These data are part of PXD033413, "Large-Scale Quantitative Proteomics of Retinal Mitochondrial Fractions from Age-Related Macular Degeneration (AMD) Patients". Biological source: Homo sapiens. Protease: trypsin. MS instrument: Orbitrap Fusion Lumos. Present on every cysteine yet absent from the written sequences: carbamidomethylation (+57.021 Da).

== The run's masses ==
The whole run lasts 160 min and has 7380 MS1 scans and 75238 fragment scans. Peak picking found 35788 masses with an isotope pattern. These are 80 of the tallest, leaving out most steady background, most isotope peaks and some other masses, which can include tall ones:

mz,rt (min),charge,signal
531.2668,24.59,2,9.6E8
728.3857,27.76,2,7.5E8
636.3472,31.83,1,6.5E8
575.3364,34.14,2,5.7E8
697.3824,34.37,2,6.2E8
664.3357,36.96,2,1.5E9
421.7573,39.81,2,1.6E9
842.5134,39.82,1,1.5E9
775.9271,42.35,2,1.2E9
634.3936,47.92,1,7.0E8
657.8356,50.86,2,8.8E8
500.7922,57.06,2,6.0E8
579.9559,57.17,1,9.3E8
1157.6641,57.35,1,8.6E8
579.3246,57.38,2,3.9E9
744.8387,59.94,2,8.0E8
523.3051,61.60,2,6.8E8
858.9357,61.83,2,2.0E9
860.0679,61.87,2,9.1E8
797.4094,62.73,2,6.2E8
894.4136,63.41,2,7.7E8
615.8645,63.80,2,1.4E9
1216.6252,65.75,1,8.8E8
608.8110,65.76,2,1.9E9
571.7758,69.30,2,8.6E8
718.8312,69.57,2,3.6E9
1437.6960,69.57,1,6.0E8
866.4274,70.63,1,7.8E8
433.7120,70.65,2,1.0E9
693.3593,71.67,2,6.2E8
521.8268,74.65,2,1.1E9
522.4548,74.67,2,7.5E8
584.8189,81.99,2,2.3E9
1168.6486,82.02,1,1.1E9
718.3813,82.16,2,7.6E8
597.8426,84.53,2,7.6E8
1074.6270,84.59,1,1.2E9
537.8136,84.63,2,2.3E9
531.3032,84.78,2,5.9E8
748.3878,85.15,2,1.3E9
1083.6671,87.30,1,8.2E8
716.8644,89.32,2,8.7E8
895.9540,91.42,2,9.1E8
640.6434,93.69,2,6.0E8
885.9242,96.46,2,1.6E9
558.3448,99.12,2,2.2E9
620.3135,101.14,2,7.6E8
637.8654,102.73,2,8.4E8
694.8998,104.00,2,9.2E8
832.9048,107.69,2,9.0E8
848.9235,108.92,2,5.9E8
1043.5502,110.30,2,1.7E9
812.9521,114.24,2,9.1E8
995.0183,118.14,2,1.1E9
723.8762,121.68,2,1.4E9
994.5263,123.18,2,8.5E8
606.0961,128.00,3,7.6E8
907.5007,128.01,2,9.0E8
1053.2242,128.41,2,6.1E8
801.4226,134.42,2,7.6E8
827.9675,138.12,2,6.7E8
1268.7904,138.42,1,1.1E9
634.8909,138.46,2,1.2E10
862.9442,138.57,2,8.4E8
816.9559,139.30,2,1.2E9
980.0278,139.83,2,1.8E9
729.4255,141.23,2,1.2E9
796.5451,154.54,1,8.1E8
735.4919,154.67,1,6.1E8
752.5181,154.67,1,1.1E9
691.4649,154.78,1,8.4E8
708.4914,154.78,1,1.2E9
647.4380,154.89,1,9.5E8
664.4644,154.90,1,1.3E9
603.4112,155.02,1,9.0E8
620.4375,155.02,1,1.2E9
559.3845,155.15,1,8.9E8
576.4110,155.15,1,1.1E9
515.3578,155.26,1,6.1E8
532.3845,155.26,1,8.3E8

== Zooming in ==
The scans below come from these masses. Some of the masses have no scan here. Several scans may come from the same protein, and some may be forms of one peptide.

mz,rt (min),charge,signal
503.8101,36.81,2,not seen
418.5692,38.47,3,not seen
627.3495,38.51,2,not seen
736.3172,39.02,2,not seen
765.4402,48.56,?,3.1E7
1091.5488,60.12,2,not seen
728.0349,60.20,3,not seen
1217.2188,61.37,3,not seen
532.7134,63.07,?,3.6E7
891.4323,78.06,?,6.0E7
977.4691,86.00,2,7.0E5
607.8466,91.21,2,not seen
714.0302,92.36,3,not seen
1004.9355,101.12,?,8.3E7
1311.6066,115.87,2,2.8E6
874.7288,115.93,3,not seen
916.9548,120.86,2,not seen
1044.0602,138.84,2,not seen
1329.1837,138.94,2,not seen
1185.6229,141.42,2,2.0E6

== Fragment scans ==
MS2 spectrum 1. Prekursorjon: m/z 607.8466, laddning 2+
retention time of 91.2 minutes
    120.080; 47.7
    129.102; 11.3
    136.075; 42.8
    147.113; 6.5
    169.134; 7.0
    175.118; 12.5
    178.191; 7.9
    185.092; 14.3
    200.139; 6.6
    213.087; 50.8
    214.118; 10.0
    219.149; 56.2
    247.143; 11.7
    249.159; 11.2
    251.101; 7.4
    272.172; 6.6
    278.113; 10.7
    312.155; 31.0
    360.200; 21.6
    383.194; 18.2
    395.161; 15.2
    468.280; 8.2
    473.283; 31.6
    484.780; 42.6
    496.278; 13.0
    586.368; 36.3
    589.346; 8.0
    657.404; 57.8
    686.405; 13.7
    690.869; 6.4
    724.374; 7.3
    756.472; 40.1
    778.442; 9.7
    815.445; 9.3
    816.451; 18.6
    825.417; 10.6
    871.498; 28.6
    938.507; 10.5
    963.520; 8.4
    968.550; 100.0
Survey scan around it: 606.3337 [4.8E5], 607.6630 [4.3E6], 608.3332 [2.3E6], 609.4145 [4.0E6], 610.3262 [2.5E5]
Best match: FVPDVALIANR
Conf.: very high, 99%
Annotation: {"175.118": "y1", "360.200": "y3", "473.283": "y4", "586.368": "y5", "657.404": "y6", "756.472": "y7", "871.498": "y8", "968.550": "y9", "484.780": "y9++", "247.143": "b2", "219.149": "a2", "185.092": "int. PD-CO", "213.087": "int. PD", "312.155": "int. VPD", "383.194": "int. PDVA", "496.278": "int. PDVAL", "120.080": "immonium F"}

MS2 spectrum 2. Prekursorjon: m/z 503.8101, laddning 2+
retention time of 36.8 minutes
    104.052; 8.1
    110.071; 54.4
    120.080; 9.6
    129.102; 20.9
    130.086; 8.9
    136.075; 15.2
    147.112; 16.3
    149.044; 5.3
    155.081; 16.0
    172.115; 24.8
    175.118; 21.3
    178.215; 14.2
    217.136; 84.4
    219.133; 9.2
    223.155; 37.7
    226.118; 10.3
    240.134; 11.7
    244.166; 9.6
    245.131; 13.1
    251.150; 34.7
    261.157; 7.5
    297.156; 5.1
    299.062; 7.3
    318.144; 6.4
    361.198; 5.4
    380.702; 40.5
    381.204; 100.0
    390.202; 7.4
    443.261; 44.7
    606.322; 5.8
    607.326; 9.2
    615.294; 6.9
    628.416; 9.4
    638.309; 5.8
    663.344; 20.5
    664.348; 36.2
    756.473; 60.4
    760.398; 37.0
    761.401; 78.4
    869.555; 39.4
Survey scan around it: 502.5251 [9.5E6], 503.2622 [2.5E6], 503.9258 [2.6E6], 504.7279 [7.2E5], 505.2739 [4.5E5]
Best match: HLQQLLVR
Conf.: very high, 99%
Annotation: {"175.118": "y1", "628.416": "y5", "756.473": "y6", "869.555": "y7", "251.150": "b2", "361.198": "b3-H2O", "245.131": "b4-H2O++", "223.155": "a2", "110.071": "immonium H"}

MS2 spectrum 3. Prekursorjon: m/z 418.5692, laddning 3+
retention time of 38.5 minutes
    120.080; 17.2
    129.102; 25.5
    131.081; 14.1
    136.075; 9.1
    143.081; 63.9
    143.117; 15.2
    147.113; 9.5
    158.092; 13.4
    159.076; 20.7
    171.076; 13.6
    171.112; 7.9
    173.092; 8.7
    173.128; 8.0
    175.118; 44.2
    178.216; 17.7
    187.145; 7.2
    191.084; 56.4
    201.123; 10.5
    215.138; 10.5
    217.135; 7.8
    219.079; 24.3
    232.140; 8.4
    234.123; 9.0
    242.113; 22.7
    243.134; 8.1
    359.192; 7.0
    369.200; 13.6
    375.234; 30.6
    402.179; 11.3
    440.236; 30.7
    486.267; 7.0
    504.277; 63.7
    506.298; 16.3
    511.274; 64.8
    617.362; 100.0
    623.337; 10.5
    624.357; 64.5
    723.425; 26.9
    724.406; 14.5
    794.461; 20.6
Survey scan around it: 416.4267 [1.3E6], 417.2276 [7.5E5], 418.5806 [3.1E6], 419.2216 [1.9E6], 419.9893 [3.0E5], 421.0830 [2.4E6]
Best match: TGLSTAVLAAHGR
Conf.: very high, 99%
Annotation: {"175.118": "y1", "232.140": "y2", "369.200": "y3", "440.236": "y4", "511.274": "y5", "624.357": "y6", "723.425": "y7", "794.461": "y8", "159.076": "b2", "359.192": "b4", "158.092": "y1-NH3", "131.081": "a2"}

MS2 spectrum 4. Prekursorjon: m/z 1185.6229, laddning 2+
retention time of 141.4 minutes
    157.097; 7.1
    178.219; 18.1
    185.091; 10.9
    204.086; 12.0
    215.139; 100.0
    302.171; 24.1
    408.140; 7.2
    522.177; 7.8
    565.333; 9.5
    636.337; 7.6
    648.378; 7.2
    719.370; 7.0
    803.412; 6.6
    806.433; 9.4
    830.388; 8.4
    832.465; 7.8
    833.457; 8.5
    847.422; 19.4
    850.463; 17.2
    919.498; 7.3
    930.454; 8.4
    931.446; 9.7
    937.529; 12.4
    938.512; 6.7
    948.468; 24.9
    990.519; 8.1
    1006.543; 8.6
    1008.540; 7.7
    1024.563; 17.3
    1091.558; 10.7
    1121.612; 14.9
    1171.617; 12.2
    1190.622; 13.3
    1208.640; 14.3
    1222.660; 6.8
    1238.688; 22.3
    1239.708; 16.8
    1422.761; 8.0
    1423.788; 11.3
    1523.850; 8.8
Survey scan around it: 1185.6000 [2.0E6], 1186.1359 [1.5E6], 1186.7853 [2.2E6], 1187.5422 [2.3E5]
Best match: LLDEYNVTPSPPGTVLTSALSPV
Conf.: low, 60%
Annotation: {"215.139": "y2", "302.171": "y3", "1238.688": "y13", "1422.761": "y15", "1523.850": "y16", "847.422": "b7", "948.468": "b8", "830.388": "b7-NH3", "930.454": "b8-H2O", "931.446": "b8-NH3", "157.097": "int. PS-CO", "185.091": "int. PS", "408.140": "int. DEY", "565.333": "int. PPGTVL"}

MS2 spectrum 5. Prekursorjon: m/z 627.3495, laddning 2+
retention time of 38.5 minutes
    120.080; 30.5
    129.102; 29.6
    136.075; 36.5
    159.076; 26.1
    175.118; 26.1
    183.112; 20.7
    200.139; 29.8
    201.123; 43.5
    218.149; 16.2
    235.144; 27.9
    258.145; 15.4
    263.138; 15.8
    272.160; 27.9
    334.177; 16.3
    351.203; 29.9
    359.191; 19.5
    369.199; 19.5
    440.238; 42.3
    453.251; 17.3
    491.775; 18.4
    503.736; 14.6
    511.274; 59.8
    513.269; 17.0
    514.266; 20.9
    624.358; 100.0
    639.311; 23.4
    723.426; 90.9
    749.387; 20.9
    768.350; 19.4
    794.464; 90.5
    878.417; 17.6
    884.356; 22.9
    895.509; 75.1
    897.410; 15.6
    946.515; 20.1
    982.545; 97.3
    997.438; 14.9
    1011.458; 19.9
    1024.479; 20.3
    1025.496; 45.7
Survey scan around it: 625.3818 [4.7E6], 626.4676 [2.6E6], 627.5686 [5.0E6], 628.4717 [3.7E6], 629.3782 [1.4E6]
The same neutral mass as scan 3, in a different charge state and at about the same time. Shared peaks include scan 3's b4, y1, y3, y4, y5, y6, y7 and y8.
Best match: TGLSTAVLAAHGR
Conf.: very high, 99%
Annotation: {"175.118": "y1", "369.199": "y3", "440.238": "y4", "511.274": "y5", "624.358": "y6", "723.426": "y7", "794.464": "y8", "895.509": "y9", "982.545": "y10", "491.775": "y10++", "159.076": "b2", "272.160": "b3", "359.191": "b4", "513.269": "b6-H2O", "183.112": "int. LS-H2O", "201.123": "int. LS", "258.145": "int. GLS"}

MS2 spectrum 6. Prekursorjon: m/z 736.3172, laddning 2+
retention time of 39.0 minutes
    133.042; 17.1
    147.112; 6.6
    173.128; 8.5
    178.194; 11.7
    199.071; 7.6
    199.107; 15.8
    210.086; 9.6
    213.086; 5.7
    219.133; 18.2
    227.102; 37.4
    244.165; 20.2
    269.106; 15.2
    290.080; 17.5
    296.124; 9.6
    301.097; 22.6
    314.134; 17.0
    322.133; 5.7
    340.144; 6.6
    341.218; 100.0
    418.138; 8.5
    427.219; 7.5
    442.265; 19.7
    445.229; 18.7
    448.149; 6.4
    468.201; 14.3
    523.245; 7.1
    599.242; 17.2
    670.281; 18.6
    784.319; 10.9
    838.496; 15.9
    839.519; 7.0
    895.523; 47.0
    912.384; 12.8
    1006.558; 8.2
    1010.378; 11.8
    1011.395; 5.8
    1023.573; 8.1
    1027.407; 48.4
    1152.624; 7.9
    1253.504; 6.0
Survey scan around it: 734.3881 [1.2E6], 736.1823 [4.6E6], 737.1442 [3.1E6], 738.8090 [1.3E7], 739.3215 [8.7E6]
Best match: HMAQMANQDPESI
Conf.: very high, 99%
Annotation: {"219.133": "y2", "445.229": "y4", "269.106": "b2", "340.144": "b3", "468.201": "b4", "599.242": "b5", "670.281": "b6", "784.319": "b7", "912.384": "b8", "1027.407": "b9", "1253.504": "b11", "427.219": "y4-H2O", "322.133": "b3-H2O", "1010.378": "b9-NH3", "296.124": "int. PES-H2O", "314.134": "int. PES"}

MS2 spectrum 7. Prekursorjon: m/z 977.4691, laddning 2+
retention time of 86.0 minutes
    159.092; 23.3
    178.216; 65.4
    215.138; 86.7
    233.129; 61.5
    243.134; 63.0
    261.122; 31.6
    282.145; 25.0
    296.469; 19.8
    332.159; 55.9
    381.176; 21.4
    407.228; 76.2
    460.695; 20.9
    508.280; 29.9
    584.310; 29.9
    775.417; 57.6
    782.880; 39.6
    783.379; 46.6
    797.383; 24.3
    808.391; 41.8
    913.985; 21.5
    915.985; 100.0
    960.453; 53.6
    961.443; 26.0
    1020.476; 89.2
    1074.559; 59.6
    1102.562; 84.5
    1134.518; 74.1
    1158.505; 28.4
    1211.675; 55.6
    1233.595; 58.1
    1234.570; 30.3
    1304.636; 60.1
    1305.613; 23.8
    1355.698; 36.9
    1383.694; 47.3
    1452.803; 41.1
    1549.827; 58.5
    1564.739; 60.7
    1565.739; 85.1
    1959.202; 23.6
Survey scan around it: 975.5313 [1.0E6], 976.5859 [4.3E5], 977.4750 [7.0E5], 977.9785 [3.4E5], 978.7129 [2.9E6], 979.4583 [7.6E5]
Best match: ELFPYAVNPDHYTPYK
Conf.: very high, 99%
Annotation: {"407.228": "y3", "508.280": "y4", "808.391": "y6", "1020.476": "y8", "1134.518": "y9", "1233.595": "y10", "1304.636": "y11", "1564.739": "y13", "782.880": "y13++", "243.134": "b2", "215.138": "a2", "332.159": "int. PYA", "783.379": "y13++ iso1", "1565.739": "y13 iso1"}

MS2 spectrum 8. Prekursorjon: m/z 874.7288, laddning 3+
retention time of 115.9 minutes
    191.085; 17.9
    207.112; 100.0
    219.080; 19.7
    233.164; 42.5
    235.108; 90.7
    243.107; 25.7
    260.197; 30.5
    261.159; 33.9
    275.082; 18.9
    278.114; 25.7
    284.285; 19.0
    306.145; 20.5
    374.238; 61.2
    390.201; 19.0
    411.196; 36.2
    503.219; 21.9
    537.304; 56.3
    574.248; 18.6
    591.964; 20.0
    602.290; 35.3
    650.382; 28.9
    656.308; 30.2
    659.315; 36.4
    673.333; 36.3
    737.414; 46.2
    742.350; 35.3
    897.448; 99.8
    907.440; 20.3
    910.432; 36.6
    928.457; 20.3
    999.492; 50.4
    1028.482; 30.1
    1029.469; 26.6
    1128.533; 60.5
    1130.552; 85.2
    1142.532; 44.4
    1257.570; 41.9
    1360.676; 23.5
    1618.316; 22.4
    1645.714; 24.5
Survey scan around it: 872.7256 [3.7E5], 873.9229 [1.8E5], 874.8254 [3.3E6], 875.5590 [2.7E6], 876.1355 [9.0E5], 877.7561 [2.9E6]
Best match: AYAPSGNFVACGGLDNMCSIYNLK
Conf.: very high, 99%
Annotation: {"260.197": "y2", "374.238": "y3", "537.304": "y4", "650.382": "y5", "737.414": "y6", "897.448": "y7", "1028.482": "y8", "1142.532": "y9", "1257.570": "y10", "235.108": "b2", "306.145": "b3", "907.440": "b9", "1029.469": "y18-H2O++", "207.112": "a2", "275.082": "int. CGG", "278.114": "int. YN", "602.290": "int. PSGNFV"}

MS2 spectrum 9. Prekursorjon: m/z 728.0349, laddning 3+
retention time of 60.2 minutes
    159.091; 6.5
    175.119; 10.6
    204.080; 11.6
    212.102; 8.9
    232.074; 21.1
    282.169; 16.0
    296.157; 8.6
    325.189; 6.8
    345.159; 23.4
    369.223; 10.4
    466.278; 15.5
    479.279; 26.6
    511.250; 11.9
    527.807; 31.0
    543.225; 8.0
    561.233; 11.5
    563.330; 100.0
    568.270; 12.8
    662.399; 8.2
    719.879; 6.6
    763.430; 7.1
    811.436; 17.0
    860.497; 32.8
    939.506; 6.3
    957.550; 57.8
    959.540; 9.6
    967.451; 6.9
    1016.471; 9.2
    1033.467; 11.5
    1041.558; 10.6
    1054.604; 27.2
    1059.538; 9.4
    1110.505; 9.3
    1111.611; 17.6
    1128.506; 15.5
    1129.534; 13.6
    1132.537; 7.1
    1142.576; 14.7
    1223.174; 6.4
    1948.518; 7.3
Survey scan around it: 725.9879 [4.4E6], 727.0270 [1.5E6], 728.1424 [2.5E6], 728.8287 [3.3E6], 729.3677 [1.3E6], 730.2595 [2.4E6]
Best match: CALESPPTSQGPPPTVPPPPR
Conf.: very high, 99%
Annotation: {"175.119": "y1", "369.223": "y3", "466.278": "y4", "563.330": "y5", "282.169": "y5++", "662.399": "y6", "860.497": "y8", "957.550": "y9", "479.279": "y9++", "1054.604": "y10", "527.807": "y10++", "811.436": "y16++", "232.074": "b2", "345.159": "b3", "561.233": "b5", "1128.506": "b11", "543.225": "b5-H2O", "204.080": "a2", "511.250": "int. PPTSQ", "568.270": "int. PPTSQG"}

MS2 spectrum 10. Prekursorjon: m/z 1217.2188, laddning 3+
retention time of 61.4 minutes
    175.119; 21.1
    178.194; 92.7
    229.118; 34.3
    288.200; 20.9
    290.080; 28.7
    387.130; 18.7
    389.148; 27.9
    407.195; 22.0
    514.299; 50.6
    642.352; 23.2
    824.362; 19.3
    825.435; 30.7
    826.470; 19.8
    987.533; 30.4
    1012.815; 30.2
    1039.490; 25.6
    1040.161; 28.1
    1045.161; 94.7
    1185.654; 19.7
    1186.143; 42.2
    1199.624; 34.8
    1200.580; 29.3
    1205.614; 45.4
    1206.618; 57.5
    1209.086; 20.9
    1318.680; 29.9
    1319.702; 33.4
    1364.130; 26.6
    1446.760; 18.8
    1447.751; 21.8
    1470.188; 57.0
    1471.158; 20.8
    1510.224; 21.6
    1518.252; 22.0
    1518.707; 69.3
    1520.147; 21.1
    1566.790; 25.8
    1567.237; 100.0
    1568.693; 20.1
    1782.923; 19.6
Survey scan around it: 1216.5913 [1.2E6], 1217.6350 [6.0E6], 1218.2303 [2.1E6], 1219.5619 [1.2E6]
Best match: VECEPPPDTQCHVTCQQHQLSYEALQPELR
Conf.: high, 90%
Annotation: {"175.119": "y1", "288.200": "y2", "514.299": "y4", "642.352": "y5", "826.470": "y7", "1205.614": "y10", "1318.680": "y11", "1446.760": "y12", "229.118": "b2", "389.148": "b3", "1568.693": "b26++", "1566.790": "y13-NH3", "387.130": "int. CEP", "407.195": "int. PPPD", "1206.618": "y10 iso1"}

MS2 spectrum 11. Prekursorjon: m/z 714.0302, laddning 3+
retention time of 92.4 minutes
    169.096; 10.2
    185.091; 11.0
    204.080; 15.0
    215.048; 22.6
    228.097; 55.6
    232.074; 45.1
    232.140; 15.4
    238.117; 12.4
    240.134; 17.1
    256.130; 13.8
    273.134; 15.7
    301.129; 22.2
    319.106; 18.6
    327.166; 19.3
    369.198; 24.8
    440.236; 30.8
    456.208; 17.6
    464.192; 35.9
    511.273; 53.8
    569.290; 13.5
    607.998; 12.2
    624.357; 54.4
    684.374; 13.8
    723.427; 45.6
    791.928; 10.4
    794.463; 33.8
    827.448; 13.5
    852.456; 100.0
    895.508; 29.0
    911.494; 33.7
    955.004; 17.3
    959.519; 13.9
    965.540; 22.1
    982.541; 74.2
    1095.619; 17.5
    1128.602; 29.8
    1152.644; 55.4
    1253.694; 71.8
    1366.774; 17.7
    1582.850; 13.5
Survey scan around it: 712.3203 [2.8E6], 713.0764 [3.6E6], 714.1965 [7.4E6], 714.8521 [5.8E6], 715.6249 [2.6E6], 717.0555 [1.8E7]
Compared with scan 3, this peptide measures about 886.38 Da heavier. Shared peaks include that scan's y2, y3, y4, y5, y6, y7 and y8.
Best match: ACSPAASEITGLSTAVLAAHGR
Conf.: very high, 99%
Annotation: {"232.140": "y2", "369.198": "y3", "440.236": "y4", "511.273": "y5", "624.357": "y6", "723.427": "y7", "794.463": "y8", "895.508": "y9", "982.541": "y10", "1095.619": "y11", "1152.644": "y12", "1253.694": "y13", "1366.774": "y14", "1582.850": "y16", "791.928": "y16++", "827.448": "y17++", "911.494": "y19++", "607.998": "y19+++", "955.004": "y20++", "232.074": "b2", "319.106": "b3", "204.080": "a2", "169.096": "int. PA", "185.091": "int. SP", "238.117": "int. SPA-H2O", "240.134": "int. PAA", "256.130": "int. SPA", "327.166": "int. SPAA", "456.208": "int. PAASE", "569.290": "int. PAASEI"}
Further peaks fit a co-eluting peptide: NWYLPAPEVSPR [z=2] - b2 301.129, b3 464.192, y8 852.456, y9 965.540, y10 1128.602

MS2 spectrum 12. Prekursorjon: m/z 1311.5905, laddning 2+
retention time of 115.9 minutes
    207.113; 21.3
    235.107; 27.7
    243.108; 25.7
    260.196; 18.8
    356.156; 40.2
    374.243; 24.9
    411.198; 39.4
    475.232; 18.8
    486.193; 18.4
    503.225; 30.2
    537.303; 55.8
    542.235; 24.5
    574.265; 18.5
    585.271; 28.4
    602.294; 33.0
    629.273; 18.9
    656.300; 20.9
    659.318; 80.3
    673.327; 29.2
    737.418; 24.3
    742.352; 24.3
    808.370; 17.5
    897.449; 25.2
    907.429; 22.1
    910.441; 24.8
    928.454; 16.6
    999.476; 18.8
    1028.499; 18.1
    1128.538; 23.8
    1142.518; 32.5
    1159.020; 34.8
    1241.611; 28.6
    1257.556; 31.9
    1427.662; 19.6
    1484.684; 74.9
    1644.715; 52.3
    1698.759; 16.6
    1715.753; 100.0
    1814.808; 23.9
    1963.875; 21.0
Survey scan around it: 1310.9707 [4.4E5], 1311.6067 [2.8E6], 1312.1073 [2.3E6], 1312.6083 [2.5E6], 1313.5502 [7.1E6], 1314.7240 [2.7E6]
The same neutral mass as scan 8, at another charge and at about the same time. The peaks in common include scan 8's b2, b9, y2, y3, y4, y6, y7 and y10.
Best match: AYAPSGNFVACGGLDNMCSIYNLK
Conf.: very high, 99%
Annotation: {"260.196": "y2", "374.243": "y3", "537.303": "y4", "737.418": "y6", "897.449": "y7", "1257.556": "y10", "1427.662": "y12", "1484.684": "y13", "1644.715": "y14", "1715.753": "y15", "1814.808": "y16", "1159.020": "y21++", "235.107": "b2", "907.429": "b9", "207.113": "a2", "356.156": "int. PSGN", "503.225": "int. PSGNF", "602.294": "int. PSGNFV"}

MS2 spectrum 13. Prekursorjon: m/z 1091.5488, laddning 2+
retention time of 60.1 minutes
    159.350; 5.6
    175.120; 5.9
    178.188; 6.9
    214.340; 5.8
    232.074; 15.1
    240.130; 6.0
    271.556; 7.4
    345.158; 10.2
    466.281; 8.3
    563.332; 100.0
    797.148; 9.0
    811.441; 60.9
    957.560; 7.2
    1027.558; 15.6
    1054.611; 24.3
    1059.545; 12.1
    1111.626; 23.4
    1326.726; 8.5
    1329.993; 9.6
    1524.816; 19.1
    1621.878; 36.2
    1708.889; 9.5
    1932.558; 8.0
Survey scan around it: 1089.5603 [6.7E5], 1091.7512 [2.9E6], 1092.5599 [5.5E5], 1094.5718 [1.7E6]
The same neutral mass as scan 9, at another charge and at about the same time. Shared peaks include that scan's b2, b3, y1, y4, y5, y9, y10 and y16++.
Best match: CALESPPTSQGPPPTVPPPPR
Conf.: very high, 99%
Annotation: {"175.120": "y1", "466.281": "y4", "563.332": "y5", "957.560": "y9", "1054.611": "y10", "1111.626": "y11", "1326.726": "y13", "1524.816": "y15", "1621.878": "y16", "811.441": "y16++", "1708.889": "y17", "232.074": "b2", "345.158": "b3"}

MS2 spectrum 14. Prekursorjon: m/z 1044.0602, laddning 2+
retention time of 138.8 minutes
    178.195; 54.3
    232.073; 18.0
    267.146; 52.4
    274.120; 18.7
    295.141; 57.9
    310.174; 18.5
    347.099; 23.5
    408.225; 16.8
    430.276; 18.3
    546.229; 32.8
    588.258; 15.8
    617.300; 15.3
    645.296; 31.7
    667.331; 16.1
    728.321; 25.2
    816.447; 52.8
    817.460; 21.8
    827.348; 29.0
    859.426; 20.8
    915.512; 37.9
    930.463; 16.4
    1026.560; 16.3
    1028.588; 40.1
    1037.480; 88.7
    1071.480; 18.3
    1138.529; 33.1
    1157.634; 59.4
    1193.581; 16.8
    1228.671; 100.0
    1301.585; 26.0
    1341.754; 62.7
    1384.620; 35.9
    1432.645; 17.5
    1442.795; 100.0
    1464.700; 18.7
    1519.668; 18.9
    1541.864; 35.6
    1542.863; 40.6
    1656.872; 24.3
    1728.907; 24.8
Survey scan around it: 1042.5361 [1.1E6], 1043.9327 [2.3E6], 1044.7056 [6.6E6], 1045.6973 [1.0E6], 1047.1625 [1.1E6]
Best match: KACADVTLAELVSGLEVVGR
Conf.: high, 90%
Annotation: {"430.276": "y4", "816.447": "y8", "915.512": "y9", "1028.588": "y10", "1157.634": "y11", "1228.671": "y12", "1341.754": "y13", "1442.795": "y14", "1541.864": "y15", "1656.872": "y16", "546.229": "b5", "645.296": "b6", "859.426": "b8", "930.463": "b9", "728.321": "b7-H2O", "617.300": "a6", "232.073": "int. AC", "347.099": "int. CAD", "1542.863": "y15 iso1"}

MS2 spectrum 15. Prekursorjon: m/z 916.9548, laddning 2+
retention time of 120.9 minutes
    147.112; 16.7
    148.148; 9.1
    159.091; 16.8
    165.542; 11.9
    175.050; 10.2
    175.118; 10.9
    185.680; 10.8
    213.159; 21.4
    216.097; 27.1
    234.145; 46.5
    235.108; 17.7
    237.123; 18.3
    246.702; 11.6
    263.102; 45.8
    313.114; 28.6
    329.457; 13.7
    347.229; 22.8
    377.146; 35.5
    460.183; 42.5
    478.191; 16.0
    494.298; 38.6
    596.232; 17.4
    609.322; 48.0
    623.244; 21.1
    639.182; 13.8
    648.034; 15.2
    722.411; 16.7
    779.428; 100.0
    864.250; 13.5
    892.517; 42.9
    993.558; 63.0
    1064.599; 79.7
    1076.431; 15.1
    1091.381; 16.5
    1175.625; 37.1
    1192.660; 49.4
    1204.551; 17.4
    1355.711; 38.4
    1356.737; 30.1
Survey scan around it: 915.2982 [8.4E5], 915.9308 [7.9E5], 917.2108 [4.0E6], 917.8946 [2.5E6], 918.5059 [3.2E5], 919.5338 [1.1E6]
Best match: FDNTYQATIGIDFLSK
Conf.: very high, 99%
Annotation: {"147.112": "y1", "234.145": "y2", "347.229": "y3", "494.298": "y4", "609.322": "y5", "722.411": "y6", "779.428": "y7", "892.517": "y8", "993.558": "y9", "1064.599": "y10", "1192.660": "y11", "1355.711": "y12", "263.102": "b2", "377.146": "b3", "478.191": "b4", "1175.625": "y11-NH3", "460.183": "b4-H2O", "623.244": "b5-H2O", "235.108": "a2", "216.097": "int. NT"}

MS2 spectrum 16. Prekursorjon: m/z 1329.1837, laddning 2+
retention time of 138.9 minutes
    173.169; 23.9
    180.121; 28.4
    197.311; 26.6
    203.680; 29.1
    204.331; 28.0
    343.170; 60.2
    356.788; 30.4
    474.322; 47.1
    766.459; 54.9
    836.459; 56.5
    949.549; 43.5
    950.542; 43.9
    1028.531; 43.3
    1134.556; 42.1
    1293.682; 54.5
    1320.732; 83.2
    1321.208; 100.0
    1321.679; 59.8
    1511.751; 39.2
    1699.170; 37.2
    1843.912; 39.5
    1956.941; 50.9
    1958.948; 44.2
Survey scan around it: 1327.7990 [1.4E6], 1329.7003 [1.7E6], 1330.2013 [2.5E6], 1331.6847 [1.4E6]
Best match: RGEPPLSVLTQDSMTVEDVETLIK
Conf.: high, 90%
Annotation: {"474.322": "y4", "343.170": "b3", "836.459": "b8", "949.549": "b9", "1293.682": "b12", "1511.751": "b14", "1028.531": "y9-NH3", "1134.556": "b21-NH3++"}

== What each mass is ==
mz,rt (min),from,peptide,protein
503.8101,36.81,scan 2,HLQQLLVR,SZT2
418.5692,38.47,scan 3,TGLSTAVLAAHGR,TREX1
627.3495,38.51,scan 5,TGLSTAVLAAHGR,TREX1
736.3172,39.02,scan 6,HMAQMANQDPESI,CLCN4
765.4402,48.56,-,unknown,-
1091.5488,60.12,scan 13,CALESPPTSQGPPPTVPPPPR,TREX1
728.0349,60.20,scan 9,CALESPPTSQGPPPTVPPPPR,TREX1
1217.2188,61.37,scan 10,VECEPPPDTQCHVTCQQHQLSYEALQPELR,PLXNB1
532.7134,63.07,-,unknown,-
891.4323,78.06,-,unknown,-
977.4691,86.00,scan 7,ELFPYAVNPDHYTPYK,POMGNT2
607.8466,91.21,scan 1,FVPDVALIANR,POMGNT2
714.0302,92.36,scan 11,ACSPAASEITGLSTAVLAAHGR,TREX1
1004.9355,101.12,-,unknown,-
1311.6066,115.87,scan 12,AYAPSGNFVACGGLDNMCSIYNLK,GNB3
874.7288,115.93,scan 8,AYAPSGNFVACGGLDNMCSIYNLK,GNB3
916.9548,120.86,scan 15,FDNTYQATIGIDFLSK,RAB6A (or a close relative)
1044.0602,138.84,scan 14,KACADVTLAELVSGLEVVGR,GNB3
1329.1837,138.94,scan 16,RGEPPLSVLTQDSMTVEDVETLIK,CLCN4
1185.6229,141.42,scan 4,LLDEYNVTPSPPGTVLTSALSPV (uncertain),"NOTCH2, if the peptide is right"

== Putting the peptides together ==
- Scans 1 and 7: 2 peptides of Protein O-linked-mannose beta-1,4-N-acetylglucosaminyltransferase 2 (POMGNT2, Q8NAT1). These scans cover residues 148-158 and 363-378 of its 580 residues.
- Scans 3, 5, 9, 11 and 13: 3 peptides of Three-prime repair exonuclease 1 (TREX1, Q9NSU2). These scans cover residues 42-62 and 76-97 of its 314 residues.
- Scans 6 and 16: 2 peptides of H(+)/Cl(-) exchange transporter 4 (CLCN4, P51793). These scans cover residues 604-627 and 745-757 of its 760 residues.
- Scans 8, 12 and 14: 2 peptides of Guanine nucleotide-binding protein G(I)/G(S)/G(T) subunit beta-3 (GNB3, P16520). These scans cover residues 23-42 and 104-127 of its 340 residues.